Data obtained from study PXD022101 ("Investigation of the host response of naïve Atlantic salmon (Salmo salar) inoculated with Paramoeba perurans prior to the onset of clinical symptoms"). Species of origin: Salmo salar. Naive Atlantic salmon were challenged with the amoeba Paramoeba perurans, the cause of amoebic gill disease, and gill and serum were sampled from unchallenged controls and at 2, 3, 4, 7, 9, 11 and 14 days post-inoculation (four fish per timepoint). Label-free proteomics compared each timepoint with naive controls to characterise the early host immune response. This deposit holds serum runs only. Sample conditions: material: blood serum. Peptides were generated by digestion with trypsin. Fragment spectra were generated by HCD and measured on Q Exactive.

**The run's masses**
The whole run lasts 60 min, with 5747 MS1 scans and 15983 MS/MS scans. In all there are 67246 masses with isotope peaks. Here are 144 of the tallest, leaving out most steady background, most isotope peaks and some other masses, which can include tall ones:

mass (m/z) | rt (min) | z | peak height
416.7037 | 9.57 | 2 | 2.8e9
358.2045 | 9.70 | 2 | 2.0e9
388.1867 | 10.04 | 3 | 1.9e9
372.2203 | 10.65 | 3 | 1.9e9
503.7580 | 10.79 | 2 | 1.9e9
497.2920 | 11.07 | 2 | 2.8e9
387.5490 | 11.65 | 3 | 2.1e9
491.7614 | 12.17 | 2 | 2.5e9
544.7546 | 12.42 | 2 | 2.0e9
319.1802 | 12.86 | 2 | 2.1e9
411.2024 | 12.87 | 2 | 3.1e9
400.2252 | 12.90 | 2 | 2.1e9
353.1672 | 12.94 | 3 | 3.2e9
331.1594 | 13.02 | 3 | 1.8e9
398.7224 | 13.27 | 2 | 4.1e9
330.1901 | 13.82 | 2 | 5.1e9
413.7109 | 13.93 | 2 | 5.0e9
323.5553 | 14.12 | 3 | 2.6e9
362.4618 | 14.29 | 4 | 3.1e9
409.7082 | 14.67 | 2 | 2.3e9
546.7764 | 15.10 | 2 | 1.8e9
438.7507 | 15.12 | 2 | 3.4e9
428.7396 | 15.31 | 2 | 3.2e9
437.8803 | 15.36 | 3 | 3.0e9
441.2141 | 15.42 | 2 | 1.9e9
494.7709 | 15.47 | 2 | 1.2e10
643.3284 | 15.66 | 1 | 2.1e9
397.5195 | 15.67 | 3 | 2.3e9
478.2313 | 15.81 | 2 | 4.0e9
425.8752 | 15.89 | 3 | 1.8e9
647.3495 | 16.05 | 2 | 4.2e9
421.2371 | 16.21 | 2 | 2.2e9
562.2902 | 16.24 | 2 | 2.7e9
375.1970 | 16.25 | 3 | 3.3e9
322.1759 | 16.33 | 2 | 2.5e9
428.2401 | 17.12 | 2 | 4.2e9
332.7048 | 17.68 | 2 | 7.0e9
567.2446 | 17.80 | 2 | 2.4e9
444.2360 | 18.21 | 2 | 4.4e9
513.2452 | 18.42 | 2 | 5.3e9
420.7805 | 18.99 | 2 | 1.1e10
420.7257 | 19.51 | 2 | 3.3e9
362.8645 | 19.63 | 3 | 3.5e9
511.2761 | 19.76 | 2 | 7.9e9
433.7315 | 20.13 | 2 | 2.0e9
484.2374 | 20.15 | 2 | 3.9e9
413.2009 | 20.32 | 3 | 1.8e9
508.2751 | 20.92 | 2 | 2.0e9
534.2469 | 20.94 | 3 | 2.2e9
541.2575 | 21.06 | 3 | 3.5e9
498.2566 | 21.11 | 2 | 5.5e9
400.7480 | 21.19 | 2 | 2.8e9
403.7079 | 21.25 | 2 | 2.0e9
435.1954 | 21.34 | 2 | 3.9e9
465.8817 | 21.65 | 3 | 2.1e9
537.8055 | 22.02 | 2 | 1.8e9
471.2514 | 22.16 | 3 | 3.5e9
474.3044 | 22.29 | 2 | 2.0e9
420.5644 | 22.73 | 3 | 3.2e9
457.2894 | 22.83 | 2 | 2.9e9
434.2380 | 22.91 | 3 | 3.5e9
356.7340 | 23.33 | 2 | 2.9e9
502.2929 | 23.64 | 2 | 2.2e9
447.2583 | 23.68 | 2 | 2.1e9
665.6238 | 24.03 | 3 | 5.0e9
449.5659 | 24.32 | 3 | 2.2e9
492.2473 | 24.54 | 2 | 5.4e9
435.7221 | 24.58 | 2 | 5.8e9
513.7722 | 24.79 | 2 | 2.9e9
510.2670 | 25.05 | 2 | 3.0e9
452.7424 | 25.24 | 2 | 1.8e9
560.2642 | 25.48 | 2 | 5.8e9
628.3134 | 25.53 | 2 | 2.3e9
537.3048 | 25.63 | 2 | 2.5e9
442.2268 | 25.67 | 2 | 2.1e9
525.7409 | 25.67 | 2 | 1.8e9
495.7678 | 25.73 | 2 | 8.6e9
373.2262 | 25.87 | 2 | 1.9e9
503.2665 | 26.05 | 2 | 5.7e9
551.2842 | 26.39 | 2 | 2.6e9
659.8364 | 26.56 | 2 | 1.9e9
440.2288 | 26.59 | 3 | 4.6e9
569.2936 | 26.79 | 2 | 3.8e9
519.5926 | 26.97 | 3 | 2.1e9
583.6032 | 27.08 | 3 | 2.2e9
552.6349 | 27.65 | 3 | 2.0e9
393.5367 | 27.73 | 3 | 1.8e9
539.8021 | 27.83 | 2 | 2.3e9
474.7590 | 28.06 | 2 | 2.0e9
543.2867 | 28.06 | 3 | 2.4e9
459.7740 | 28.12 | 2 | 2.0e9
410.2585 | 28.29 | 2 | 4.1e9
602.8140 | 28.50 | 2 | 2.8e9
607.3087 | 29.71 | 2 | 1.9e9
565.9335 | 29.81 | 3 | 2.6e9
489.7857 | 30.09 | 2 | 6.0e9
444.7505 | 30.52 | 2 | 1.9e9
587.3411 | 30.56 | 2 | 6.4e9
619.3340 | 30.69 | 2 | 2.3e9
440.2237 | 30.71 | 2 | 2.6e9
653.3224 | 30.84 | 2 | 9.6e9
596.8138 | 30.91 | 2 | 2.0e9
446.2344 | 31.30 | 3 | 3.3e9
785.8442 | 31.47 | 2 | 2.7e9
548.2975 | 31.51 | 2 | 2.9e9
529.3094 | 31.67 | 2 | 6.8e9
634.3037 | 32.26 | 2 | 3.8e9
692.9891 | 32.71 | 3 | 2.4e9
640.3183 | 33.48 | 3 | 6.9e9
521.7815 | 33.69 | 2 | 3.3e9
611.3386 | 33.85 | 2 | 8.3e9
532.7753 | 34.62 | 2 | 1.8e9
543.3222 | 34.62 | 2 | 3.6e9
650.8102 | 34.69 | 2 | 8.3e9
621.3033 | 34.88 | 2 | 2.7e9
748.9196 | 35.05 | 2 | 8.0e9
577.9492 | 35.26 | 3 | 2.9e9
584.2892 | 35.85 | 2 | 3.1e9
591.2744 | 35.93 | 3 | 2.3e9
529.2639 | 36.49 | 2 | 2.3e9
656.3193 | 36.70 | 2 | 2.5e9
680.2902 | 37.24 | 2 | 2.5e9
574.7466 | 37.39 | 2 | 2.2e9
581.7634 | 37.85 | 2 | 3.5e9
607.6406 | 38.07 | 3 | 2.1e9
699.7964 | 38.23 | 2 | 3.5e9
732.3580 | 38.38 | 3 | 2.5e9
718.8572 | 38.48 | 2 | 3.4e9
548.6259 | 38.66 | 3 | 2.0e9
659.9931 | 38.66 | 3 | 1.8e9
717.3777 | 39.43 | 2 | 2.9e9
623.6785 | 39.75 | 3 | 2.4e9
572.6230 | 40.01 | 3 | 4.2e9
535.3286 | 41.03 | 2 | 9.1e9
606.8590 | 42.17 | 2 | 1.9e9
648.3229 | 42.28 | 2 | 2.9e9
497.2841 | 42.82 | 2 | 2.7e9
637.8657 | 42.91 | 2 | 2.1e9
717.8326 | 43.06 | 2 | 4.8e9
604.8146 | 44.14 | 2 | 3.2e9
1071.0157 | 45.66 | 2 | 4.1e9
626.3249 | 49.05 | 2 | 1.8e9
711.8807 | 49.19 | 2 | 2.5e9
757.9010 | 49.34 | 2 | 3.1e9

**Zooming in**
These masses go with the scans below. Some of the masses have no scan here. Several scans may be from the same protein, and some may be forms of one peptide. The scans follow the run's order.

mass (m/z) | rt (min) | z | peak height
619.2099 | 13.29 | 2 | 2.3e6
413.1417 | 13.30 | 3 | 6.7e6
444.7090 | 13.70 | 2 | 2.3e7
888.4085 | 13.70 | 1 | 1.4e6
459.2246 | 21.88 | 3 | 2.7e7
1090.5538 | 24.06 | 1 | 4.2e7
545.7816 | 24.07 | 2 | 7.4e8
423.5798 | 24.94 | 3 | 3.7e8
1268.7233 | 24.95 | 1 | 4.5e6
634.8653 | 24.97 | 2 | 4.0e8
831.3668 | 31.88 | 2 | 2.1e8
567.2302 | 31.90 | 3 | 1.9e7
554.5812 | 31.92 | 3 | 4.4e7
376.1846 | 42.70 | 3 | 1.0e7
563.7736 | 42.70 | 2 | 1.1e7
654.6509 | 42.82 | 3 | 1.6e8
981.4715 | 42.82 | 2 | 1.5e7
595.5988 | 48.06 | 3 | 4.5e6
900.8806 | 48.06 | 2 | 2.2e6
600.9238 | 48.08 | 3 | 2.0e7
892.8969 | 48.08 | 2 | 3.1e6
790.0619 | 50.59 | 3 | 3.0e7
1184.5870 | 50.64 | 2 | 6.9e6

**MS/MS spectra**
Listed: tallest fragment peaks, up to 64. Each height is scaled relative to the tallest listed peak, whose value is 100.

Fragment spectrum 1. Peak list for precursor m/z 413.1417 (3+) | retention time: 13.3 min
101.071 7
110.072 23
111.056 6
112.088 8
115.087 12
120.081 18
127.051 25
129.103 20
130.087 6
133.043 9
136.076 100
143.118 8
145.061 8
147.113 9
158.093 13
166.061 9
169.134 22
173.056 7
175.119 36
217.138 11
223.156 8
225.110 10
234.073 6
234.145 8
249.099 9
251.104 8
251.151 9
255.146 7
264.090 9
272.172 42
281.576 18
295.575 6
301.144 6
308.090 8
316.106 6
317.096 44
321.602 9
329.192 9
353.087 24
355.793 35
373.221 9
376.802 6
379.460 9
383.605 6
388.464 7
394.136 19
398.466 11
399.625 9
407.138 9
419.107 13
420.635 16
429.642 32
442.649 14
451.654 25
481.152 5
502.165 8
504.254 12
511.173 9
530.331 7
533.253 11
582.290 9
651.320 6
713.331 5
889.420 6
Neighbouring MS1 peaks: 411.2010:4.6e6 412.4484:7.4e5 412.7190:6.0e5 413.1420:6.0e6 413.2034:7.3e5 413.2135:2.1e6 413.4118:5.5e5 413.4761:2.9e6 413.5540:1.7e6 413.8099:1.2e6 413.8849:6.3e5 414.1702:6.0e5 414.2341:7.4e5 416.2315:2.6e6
Assignment: GDYSEDC(cam)TPR with a calcium ion in place of two protons (+37.947 Da) (unlocalised)
Assignment confidence: 0.90
Not ruled out: -
Protein: Fibrinogen gamma chain (fgg, A0A1S3RF10)
Identified fragments:
175.119 → y1
272.172 → y2
373.221 → y3
533.253 → y4
451.654 → y7^2
355.793 → y8^3
394.136 → y9^3
173.056 → b2
158.093 → y1-17
255.146 → y2-17
399.625 → y6-17^2
442.649 → y7-18^2
145.061 → a2
407.138 → prec-18^3
112.088 → immonium R-17
133.043 → immonium C(cam)
136.076 → immonium Y

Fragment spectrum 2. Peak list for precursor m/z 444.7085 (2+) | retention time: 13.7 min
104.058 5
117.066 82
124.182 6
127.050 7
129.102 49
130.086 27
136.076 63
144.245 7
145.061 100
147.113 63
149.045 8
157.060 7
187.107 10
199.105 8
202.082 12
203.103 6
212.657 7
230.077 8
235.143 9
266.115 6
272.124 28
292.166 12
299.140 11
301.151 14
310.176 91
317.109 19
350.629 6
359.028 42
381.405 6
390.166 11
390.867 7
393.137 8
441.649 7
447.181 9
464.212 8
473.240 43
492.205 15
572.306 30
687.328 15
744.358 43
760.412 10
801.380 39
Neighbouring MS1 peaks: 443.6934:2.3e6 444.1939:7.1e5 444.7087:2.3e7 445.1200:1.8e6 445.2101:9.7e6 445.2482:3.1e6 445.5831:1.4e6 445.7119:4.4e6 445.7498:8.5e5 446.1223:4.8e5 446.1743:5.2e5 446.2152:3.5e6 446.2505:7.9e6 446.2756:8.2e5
Assignment: SGGDVYYK
Assignment confidence: 0.99
Not ruled out: -
Protein: Fibrinogen gamma chain (fgg, A0A1S3RF10)
Identified fragments:
147.113 → y1
310.176 → y2
473.240 → y3
572.306 → y4
744.358 → y6
801.380 → y7
145.061 → b2
202.082 → b3
317.109 → b4
129.102 → y1-18
130.086 → y1-17
292.166 → y2-18
127.050 → b2-18
117.066 → a2
230.077 → internal-GGD
272.124 → internal-GDV
136.076 → immonium Y

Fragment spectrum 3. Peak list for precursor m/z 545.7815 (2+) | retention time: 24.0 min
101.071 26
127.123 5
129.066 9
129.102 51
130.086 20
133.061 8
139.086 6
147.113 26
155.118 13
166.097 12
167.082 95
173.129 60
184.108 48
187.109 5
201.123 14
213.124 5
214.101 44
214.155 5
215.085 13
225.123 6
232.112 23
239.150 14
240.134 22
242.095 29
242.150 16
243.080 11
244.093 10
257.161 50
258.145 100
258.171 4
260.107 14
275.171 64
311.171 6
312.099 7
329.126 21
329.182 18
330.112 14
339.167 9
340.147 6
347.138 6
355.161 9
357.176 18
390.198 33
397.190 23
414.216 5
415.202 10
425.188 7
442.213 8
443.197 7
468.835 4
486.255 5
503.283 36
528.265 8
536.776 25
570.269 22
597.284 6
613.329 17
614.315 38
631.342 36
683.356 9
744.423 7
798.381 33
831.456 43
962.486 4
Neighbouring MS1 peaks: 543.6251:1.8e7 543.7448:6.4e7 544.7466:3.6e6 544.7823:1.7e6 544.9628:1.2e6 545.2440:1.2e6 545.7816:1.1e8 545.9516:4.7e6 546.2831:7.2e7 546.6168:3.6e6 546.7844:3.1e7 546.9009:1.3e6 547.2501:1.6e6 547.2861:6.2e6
Assignment: QMSIQLDQK
Assignment confidence: 0.99
Not ruled out: -
Protein: Fibrinogen gamma chain (fgg, A0A1S3RF10)
Identified fragments:
147.113 → y1
275.171 → y2
390.198 → y3
503.283 → y4
631.342 → y5
744.423 → y6
831.456 → y7
260.107 → b2
347.138 → b3
129.102 → y1-18
130.086 → y1-17
257.161 → y2-18
258.145 → y2-17
486.255 → y4-17
613.329 → y5-18
614.315 → y5-17
242.095 → b2-18
243.080 → b2-17
329.126 → b3-18
330.112 → b3-17
442.213 → b4-18
443.197 → b4-17
570.269 → b5-18
683.356 → b6-18
798.381 → b7-18
101.071 → a1
232.112 → a2
536.776 → prec-18^2
173.129 → internal-SI-28
201.123 → internal-SI
214.155 → internal-IQ-28
242.150 → internal-IQ
244.093 → internal-DQ
311.171 → internal-SIQ-18
329.182 → internal-SIQ
357.176 → internal-QLD

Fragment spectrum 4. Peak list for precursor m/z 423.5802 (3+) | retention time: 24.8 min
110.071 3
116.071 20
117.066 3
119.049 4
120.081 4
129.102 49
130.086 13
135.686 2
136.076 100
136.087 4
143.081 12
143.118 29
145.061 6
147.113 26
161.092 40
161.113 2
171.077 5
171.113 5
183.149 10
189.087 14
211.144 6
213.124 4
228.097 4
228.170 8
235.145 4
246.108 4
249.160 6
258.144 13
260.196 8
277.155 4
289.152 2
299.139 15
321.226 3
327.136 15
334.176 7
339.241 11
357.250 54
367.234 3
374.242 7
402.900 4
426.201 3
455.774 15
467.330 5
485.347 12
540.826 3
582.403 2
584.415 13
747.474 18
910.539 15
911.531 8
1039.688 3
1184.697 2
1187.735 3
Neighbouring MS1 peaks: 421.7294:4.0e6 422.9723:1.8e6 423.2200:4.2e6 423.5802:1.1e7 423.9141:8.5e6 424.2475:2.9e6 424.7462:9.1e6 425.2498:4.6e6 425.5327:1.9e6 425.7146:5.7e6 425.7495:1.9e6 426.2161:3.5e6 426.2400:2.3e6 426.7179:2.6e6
Assignment: TSGLYYVKPLK
Assignment confidence: 0.99
Not ruled out: -
Protein: Fibrinogen gamma chain (fgg, A0A1S3RF10)
Identified fragments:
147.113 → y1
260.196 → y2
357.250 → y3
485.347 → y4
584.415 → y5
747.474 → y6
374.242 → y6^2
910.539 → y7
455.774 → y7^2
540.826 → y9^2
189.087 → b2
246.108 → b3
129.102 → y1-18
130.086 → y1-17
339.241 → y3-18
171.077 → b2-18
228.097 → b3-18
161.092 → a2
117.066 → internal-SG-28
143.118 → internal-GL-28
145.061 → internal-SG
171.113 → internal-GL
183.149 → internal-PL-28
211.144 → internal-PL
228.170 → internal-VK
249.160 → internal-LY-28
258.144 → internal-SGL
277.155 → internal-LY
299.139 → internal-YY-28
327.136 → internal-YY
334.176 → internal-GLY
426.201 → internal-YYV
136.076 → immonium Y

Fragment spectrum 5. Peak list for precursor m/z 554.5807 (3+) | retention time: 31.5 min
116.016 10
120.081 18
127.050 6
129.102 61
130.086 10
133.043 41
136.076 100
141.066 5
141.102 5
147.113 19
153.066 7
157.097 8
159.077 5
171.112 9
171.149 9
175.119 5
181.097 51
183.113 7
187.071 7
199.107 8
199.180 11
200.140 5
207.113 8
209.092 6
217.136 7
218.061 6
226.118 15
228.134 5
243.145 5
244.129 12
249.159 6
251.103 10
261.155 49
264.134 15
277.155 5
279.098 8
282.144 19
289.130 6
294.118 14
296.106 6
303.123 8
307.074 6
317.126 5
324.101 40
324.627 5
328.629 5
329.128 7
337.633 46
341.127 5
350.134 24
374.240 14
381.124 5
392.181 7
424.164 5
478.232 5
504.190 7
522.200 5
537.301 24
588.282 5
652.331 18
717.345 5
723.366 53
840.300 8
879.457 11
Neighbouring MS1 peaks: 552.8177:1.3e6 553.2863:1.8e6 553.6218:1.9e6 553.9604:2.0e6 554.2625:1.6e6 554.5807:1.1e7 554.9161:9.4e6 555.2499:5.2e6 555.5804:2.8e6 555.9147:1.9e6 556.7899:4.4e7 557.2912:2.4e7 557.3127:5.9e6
Assignment: YC(cam)PTTC(cam)GVADYLNK
Assignment confidence: 0.99
Not ruled out: -
Protein: Fibrinogen gamma chain (fgg, A0A1S3RF10)
Identified fragments:
147.113 → y1
261.155 → y2
374.240 → y3
537.301 → y4
652.331 → y5
723.366 → y6
879.457 → y8
324.101 → b2
522.200 → b4
840.300 → b7
129.102 → y1-18
130.086 → y1-17
243.145 → y2-18
244.129 → y2-17
504.190 → b4-18
296.106 → a2
157.097 → internal-GV
159.077 → internal-AD-28
171.112 → internal-VA
181.097 → internal-PT-18
187.071 → internal-AD
199.107 → internal-PT
200.140 → internal-LN-28
218.061 → internal-C(cam)G
228.134 → internal-LN
249.159 → internal-YL-28
251.103 → internal-DY-28
277.155 → internal-YL
279.098 → internal-DY
317.126 → internal-C(cam)GV
350.134 → internal-ADY
392.181 → internal-DYL
133.043 → immonium C(cam)
136.076 → immonium Y

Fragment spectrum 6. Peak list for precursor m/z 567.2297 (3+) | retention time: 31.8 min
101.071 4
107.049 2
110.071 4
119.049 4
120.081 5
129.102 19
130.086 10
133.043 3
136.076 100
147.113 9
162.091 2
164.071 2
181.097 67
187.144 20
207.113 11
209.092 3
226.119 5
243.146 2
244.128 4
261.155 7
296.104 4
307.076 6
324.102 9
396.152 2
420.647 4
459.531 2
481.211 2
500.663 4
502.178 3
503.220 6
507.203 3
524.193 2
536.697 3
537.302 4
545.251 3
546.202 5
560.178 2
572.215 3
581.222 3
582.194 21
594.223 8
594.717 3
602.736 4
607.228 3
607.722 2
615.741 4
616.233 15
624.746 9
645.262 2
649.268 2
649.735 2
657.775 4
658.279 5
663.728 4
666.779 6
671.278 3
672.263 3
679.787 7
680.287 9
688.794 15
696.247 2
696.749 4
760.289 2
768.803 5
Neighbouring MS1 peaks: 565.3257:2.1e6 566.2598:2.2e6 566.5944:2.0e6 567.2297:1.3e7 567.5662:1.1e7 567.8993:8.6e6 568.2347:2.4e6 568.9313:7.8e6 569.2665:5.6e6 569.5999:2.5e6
Assignment: YC(cam)PTTC(cam)GVADYLNK plus a calcium ion in place of two protons (+37.947 Da), site not determined
Assignment confidence: 0.40
Not ruled out: -
Protein: Fibrinogen gamma chain (fgg, A0A1S3RF10), if the peptide is right
Identified fragments:
147.113 → y1
261.155 → y2
537.302 → y4
688.794 → y12^2
459.531 → y12^3
768.803 → y13^2
324.102 → b2
129.102 → y1-18
130.086 → y1-17
243.146 → y2-18
244.128 → y2-17
672.263 → y5-18
679.787 → y12-18^2
680.287 → y12-17^2
760.289 → y13-17^2
296.104 → a2
133.043 → immonium C(cam)
136.076 → immonium Y

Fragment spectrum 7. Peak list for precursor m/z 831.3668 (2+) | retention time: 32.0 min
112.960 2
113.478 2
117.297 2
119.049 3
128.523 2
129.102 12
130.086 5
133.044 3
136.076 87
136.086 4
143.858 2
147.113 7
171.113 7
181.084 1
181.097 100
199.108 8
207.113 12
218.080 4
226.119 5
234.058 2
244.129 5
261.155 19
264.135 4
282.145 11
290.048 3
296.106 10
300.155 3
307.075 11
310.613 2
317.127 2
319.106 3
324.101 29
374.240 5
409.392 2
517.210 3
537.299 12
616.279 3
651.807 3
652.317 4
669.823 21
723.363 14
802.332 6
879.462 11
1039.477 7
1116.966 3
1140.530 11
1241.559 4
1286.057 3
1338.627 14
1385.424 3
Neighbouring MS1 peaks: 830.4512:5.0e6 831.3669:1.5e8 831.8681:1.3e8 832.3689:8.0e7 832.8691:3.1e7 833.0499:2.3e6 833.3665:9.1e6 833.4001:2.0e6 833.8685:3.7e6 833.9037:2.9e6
The same neutral mass as scan 5, in a different charge state and at about the same time. Recurring here: that scan's b2, y1, y2, y3, y4, y5, y6 and y8.
Assignment: YC(cam)PTTC(cam)GVADYLNK
Assignment confidence: 0.99
Not ruled out: -
Protein: Fibrinogen gamma chain (fgg, A0A1S3RF10)
Identified fragments:
147.113 → y1
261.155 → y2
374.240 → y3
537.299 → y4
652.317 → y5
723.363 → y6
879.462 → y8
1039.477 → y9
1140.530 → y10
1241.559 → y11
1338.627 → y12
669.823 → y12^2
324.101 → b2
129.102 → y1-18
130.086 → y1-17
244.129 → y2-17
296.106 → a2
171.113 → internal-VA
181.097 → internal-PT-18
199.108 → internal-PT
282.145 → internal-PTT-18
300.155 → internal-PTT
317.127 → internal-C(cam)GV
319.106 → internal-TC(cam)G
133.044 → immonium C(cam)
136.076 → immonium Y

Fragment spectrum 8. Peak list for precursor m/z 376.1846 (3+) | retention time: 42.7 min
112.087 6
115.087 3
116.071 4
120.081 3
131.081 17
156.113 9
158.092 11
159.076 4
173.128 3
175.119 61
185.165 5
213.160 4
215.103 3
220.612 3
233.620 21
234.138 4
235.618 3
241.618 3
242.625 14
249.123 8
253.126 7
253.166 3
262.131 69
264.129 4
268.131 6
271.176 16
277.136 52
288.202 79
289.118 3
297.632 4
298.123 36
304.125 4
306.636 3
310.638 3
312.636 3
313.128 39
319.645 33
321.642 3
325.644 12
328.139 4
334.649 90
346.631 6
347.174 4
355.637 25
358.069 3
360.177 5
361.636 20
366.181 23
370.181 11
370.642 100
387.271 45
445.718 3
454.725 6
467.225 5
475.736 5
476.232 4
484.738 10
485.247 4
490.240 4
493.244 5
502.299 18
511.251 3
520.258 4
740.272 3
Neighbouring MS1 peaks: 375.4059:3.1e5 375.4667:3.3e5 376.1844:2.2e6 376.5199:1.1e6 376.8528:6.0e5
Assignment: SASILDDVLR plus a calcium ion in place of two protons (+37.947 Da), site not determined
Assignment confidence: 0.90
Not ruled out: -
Protein: Fibrinogen gamma chain (fgg, A0A1S3RF10)
Identified fragments:
175.119 → y1
288.202 → y2
387.271 → y3
502.299 → y4
328.139 → y5^2
484.738 → y8^2
520.258 → y9^2
347.174 → y9^3
159.076 → b2
740.272 → b7
158.092 → y1-17
271.176 → y2-17
475.736 → y8-18^2
511.251 → y9-18^2
131.081 → a2
370.181 → prec-18^3
112.087 → immonium R-17

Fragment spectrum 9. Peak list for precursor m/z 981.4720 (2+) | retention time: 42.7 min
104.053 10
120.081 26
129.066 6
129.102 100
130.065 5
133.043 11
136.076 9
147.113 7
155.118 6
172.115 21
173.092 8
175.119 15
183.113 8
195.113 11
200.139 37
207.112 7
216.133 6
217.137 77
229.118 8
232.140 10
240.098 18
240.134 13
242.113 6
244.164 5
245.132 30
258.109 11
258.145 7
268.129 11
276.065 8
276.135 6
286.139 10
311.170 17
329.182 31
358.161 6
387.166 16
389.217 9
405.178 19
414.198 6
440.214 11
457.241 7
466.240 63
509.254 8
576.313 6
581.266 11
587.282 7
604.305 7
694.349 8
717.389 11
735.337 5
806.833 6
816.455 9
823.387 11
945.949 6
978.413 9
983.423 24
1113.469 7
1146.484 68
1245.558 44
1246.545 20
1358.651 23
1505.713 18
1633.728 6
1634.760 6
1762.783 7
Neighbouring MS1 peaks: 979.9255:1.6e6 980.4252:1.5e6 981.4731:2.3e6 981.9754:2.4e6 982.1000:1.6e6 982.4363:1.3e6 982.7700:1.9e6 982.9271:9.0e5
Assignment: AKEQFLVYC(cam)EIDSFGR
Assignment confidence: 0.99
Not ruled out: -
Protein: Fibrinogen gamma chain (fgg, A0A1S3RF10)
Identified fragments:
175.119 → y1
232.140 → y2
466.240 → y4
581.266 → y5
694.349 → y6
823.387 → y7
983.423 → y8
1146.484 → y9
1245.558 → y10
1358.651 → y11
1505.713 → y12
1762.783 → y14
945.949 → y15^2
200.139 → b2
329.182 → b3
457.241 → b4
604.305 → b5
717.389 → b6
816.455 → b7
183.113 → b2-17
311.170 → b3-18
440.214 → b4-17
587.282 → b5-17
576.313 → a5
229.118 → internal-ID
240.098 → internal-EQ-18
240.134 → internal-KE-18
258.109 → internal-EQ
258.145 → internal-KE
276.135 → internal-QF
358.161 → internal-EID
387.166 → internal-EQF-18
389.217 → internal-QFL
405.178 → internal-EQF
120.081 → immonium F
133.043 → immonium C(cam)
136.076 → immonium Y

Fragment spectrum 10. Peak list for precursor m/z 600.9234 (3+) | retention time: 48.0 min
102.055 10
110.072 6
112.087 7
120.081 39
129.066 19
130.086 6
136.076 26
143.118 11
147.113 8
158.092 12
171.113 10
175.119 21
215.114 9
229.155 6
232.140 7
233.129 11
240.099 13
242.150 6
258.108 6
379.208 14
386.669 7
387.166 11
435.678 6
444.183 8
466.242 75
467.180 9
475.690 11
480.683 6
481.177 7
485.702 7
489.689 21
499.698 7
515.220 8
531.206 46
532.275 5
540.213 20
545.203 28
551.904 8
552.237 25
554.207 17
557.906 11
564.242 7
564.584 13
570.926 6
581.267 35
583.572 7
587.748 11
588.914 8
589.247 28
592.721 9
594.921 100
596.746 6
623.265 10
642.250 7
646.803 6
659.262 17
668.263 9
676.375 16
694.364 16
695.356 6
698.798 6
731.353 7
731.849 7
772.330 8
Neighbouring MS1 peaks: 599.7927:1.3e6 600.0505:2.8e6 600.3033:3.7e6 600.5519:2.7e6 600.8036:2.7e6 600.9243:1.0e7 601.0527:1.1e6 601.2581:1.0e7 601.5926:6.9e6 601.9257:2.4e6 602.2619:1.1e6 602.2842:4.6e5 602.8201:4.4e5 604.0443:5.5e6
Against scan 9, this peptide measures about 161.18 Da lighter. Shared peaks include scan 9's y1, y2, y4 and y5.
Assignment: EQFLVYC(cam)EIDSFGR with a calcium ion in place of two protons (+37.947 Da); the site is not settled
Assignment confidence: 0.90
Not ruled out: -
Protein: Fibrinogen gamma chain (fgg, A0A1S3RF10)
Identified fragments:
175.119 → y1
232.140 → y2
379.208 → y3
466.242 → y4
581.267 → y5
592.721 → y9^2
642.250 → y10^2
698.798 → y11^2
772.330 → y12^2
515.220 → y12^3
557.906 → y13^3
258.108 → b2
158.092 → y1-17
215.114 → y2-17
564.242 → y5-17
240.099 → b2-18
387.166 → b3-18
102.055 → a1
594.921 → prec-18^3
112.087 → immonium R-17
120.081 → immonium F
136.076 → immonium Y

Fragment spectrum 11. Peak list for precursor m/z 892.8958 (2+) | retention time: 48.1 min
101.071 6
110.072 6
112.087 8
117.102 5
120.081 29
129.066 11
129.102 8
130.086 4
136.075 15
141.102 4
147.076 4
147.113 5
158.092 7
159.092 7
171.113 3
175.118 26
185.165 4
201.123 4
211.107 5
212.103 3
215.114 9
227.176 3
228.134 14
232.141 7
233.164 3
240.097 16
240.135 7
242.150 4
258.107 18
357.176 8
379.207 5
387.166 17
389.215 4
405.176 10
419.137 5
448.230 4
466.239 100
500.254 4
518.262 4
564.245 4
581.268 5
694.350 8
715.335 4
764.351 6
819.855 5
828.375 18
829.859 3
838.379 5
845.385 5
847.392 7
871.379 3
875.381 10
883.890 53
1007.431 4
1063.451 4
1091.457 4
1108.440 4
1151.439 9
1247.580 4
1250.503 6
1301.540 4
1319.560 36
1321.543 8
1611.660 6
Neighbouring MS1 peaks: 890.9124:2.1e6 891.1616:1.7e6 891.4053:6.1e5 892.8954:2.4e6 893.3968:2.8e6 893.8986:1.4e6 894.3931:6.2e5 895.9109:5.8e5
Against scan 10, this peptide measures about 15.97 Da lighter. The peaks in common include scan 10's b2, y1, y2, y3, y4 and y5. Shifted by that mass, divided by the ion's charge: scan 10's y12^2 to 764.351.
Assignment: EQFLVYC(cam)EIDSFGR + a sodium ion in place of a proton (+21.982 Da) (site open)
Assignment confidence: 0.90
Not ruled out: -
Protein: Fibrinogen gamma chain (fgg, A0A1S3RF10)
Identified fragments:
175.118 → y1
232.141 → y2
379.207 → y3
466.239 → y4
581.268 → y5
694.350 → y6
845.385 → y7
764.351 → y12^2
828.375 → y13^2
258.107 → b2
405.176 → b3
518.262 → b4
1091.457 → b8
1319.560 → b10
158.092 → y1-17
215.114 → y2-17
448.230 → y4-18
564.245 → y5-17
1151.439 → y9-17
1250.503 → y10-17
819.855 → y13-17^2
240.097 → b2-18
387.166 → b3-18
500.254 → b4-18
1301.540 → b10-18
1063.451 → a8
883.890 → prec-18^2
101.071 → immonium Q
112.087 → immonium R-17
120.081 → immonium F
136.075 → immonium Y

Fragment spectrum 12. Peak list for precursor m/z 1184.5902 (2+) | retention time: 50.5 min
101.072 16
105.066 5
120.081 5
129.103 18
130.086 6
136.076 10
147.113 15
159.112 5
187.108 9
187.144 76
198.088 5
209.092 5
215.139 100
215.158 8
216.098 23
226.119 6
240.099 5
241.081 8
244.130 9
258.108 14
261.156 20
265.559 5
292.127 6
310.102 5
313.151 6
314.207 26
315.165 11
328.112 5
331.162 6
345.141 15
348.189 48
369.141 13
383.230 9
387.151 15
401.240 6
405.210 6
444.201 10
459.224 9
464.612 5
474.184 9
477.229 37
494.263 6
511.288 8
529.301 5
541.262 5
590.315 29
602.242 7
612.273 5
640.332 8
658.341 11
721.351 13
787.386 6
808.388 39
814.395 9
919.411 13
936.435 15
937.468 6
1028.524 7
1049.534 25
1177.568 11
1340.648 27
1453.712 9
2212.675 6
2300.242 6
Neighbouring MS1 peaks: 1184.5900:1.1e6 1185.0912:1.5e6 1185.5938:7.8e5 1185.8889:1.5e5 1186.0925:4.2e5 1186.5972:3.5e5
Assignment: TIVSQEEQIYQLQSMLESNK
Assignment confidence: 0.99
Not ruled out: -
Protein: Fibrinogen gamma chain (fgg, A0A1S3RF10)
Identified fragments:
147.113 → y1
261.156 → y2
348.189 → y3
477.229 → y4
590.315 → y5
721.351 → y6
808.388 → y7
936.435 → y8
1049.534 → y9
1340.648 → y11
215.139 → b2
314.207 → b3
401.240 → b4
529.301 → b5
658.341 → b6
787.386 → b7
1028.524 → b9
129.103 → y1-18
130.086 → y1-17
244.130 → y2-17
331.162 → y3-17
459.224 → y4-18
919.411 → y8-17
383.230 → b4-18
511.288 → b5-18
640.332 → b6-18
187.144 → a2
159.112 → internal-VS-28
187.108 → internal-VS
198.088 → internal-SQ-18
216.098 → internal-SQ
240.099 → internal-QE-18
258.108 → internal-QE
315.165 → internal-VSQ
345.141 → internal-SQE
369.141 → internal-QEE-18
387.151 → internal-QEE
405.210 → internal-QIY
474.184 → internal-SQEE
101.072 → immonium Q
136.076 → immonium Y

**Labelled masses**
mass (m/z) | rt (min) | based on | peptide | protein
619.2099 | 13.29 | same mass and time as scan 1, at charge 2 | GDYSEDC(cam)TPR and a calcium ion in place of two protons (+37.947 Da), position not fixed by the fragments | fgg
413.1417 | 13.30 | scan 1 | GDYSEDC(cam)TPR with a calcium ion in place of two protons (+37.947 Da) (unlocalised) | fgg
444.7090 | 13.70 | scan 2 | SGGDVYYK | fgg
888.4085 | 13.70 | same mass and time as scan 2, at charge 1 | SGGDVYYK | fgg
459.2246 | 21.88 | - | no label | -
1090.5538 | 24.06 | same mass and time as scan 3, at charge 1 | QMSIQLDQK | fgg
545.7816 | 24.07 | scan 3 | QMSIQLDQK | fgg
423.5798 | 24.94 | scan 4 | TSGLYYVKPLK | fgg
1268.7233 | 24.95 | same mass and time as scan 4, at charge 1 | TSGLYYVKPLK | fgg
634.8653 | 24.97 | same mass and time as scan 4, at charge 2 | TSGLYYVKPLK | fgg
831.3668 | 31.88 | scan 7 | YC(cam)PTTC(cam)GVADYLNK | fgg
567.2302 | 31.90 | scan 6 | YC(cam)PTTC(cam)GVADYLNK plus a calcium ion in place of two protons (+37.947 Da), site not determined (only a guess) | fgg, if the peptide is right
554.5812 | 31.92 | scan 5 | YC(cam)PTTC(cam)GVADYLNK | fgg
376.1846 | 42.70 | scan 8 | SASILDDVLR and a calcium ion in place of two protons (+37.947 Da), position not fixed by the fragments | fgg
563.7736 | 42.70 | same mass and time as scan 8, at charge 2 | SASILDDVLR plus a calcium ion in place of two protons (+37.947 Da), site not determined | fgg
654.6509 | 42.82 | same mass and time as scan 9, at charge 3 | AKEQFLVYC(cam)EIDSFGR | fgg
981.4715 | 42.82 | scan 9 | AKEQFLVYC(cam)EIDSFGR | fgg
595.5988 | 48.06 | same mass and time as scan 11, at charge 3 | EQFLVYC(cam)EIDSFGR with a sodium ion in place of a proton (+21.982 Da); the site is not settled | fgg
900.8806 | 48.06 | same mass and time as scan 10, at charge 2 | EQFLVYC(cam)EIDSFGR with a calcium ion in place of two protons (+37.947 Da); the site is not settled | fgg
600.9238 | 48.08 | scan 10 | EQFLVYC(cam)EIDSFGR + a calcium ion in place of two protons (+37.947 Da) (site open) | fgg
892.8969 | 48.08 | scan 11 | EQFLVYC(cam)EIDSFGR with a sodium ion in place of a proton (+21.982 Da) (unlocalised) | fgg
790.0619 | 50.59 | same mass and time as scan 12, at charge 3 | TIVSQEEQIYQLQSMLESNK | fgg
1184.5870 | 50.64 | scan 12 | TIVSQEEQIYQLQSMLESNK | fgg

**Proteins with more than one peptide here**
- Scans 1, 2, 3, 4, 5, 7, 8, 9, 10, 11 and 12: 9 peptides of Fibrinogen gamma chain (fgg, A0A1S3RF10). These scans cover residues 25-34, 40-53, 96-103, 105-114, 118-137, 145-153 and 182-208 of its 429 residues. Scan 6 may belong here too.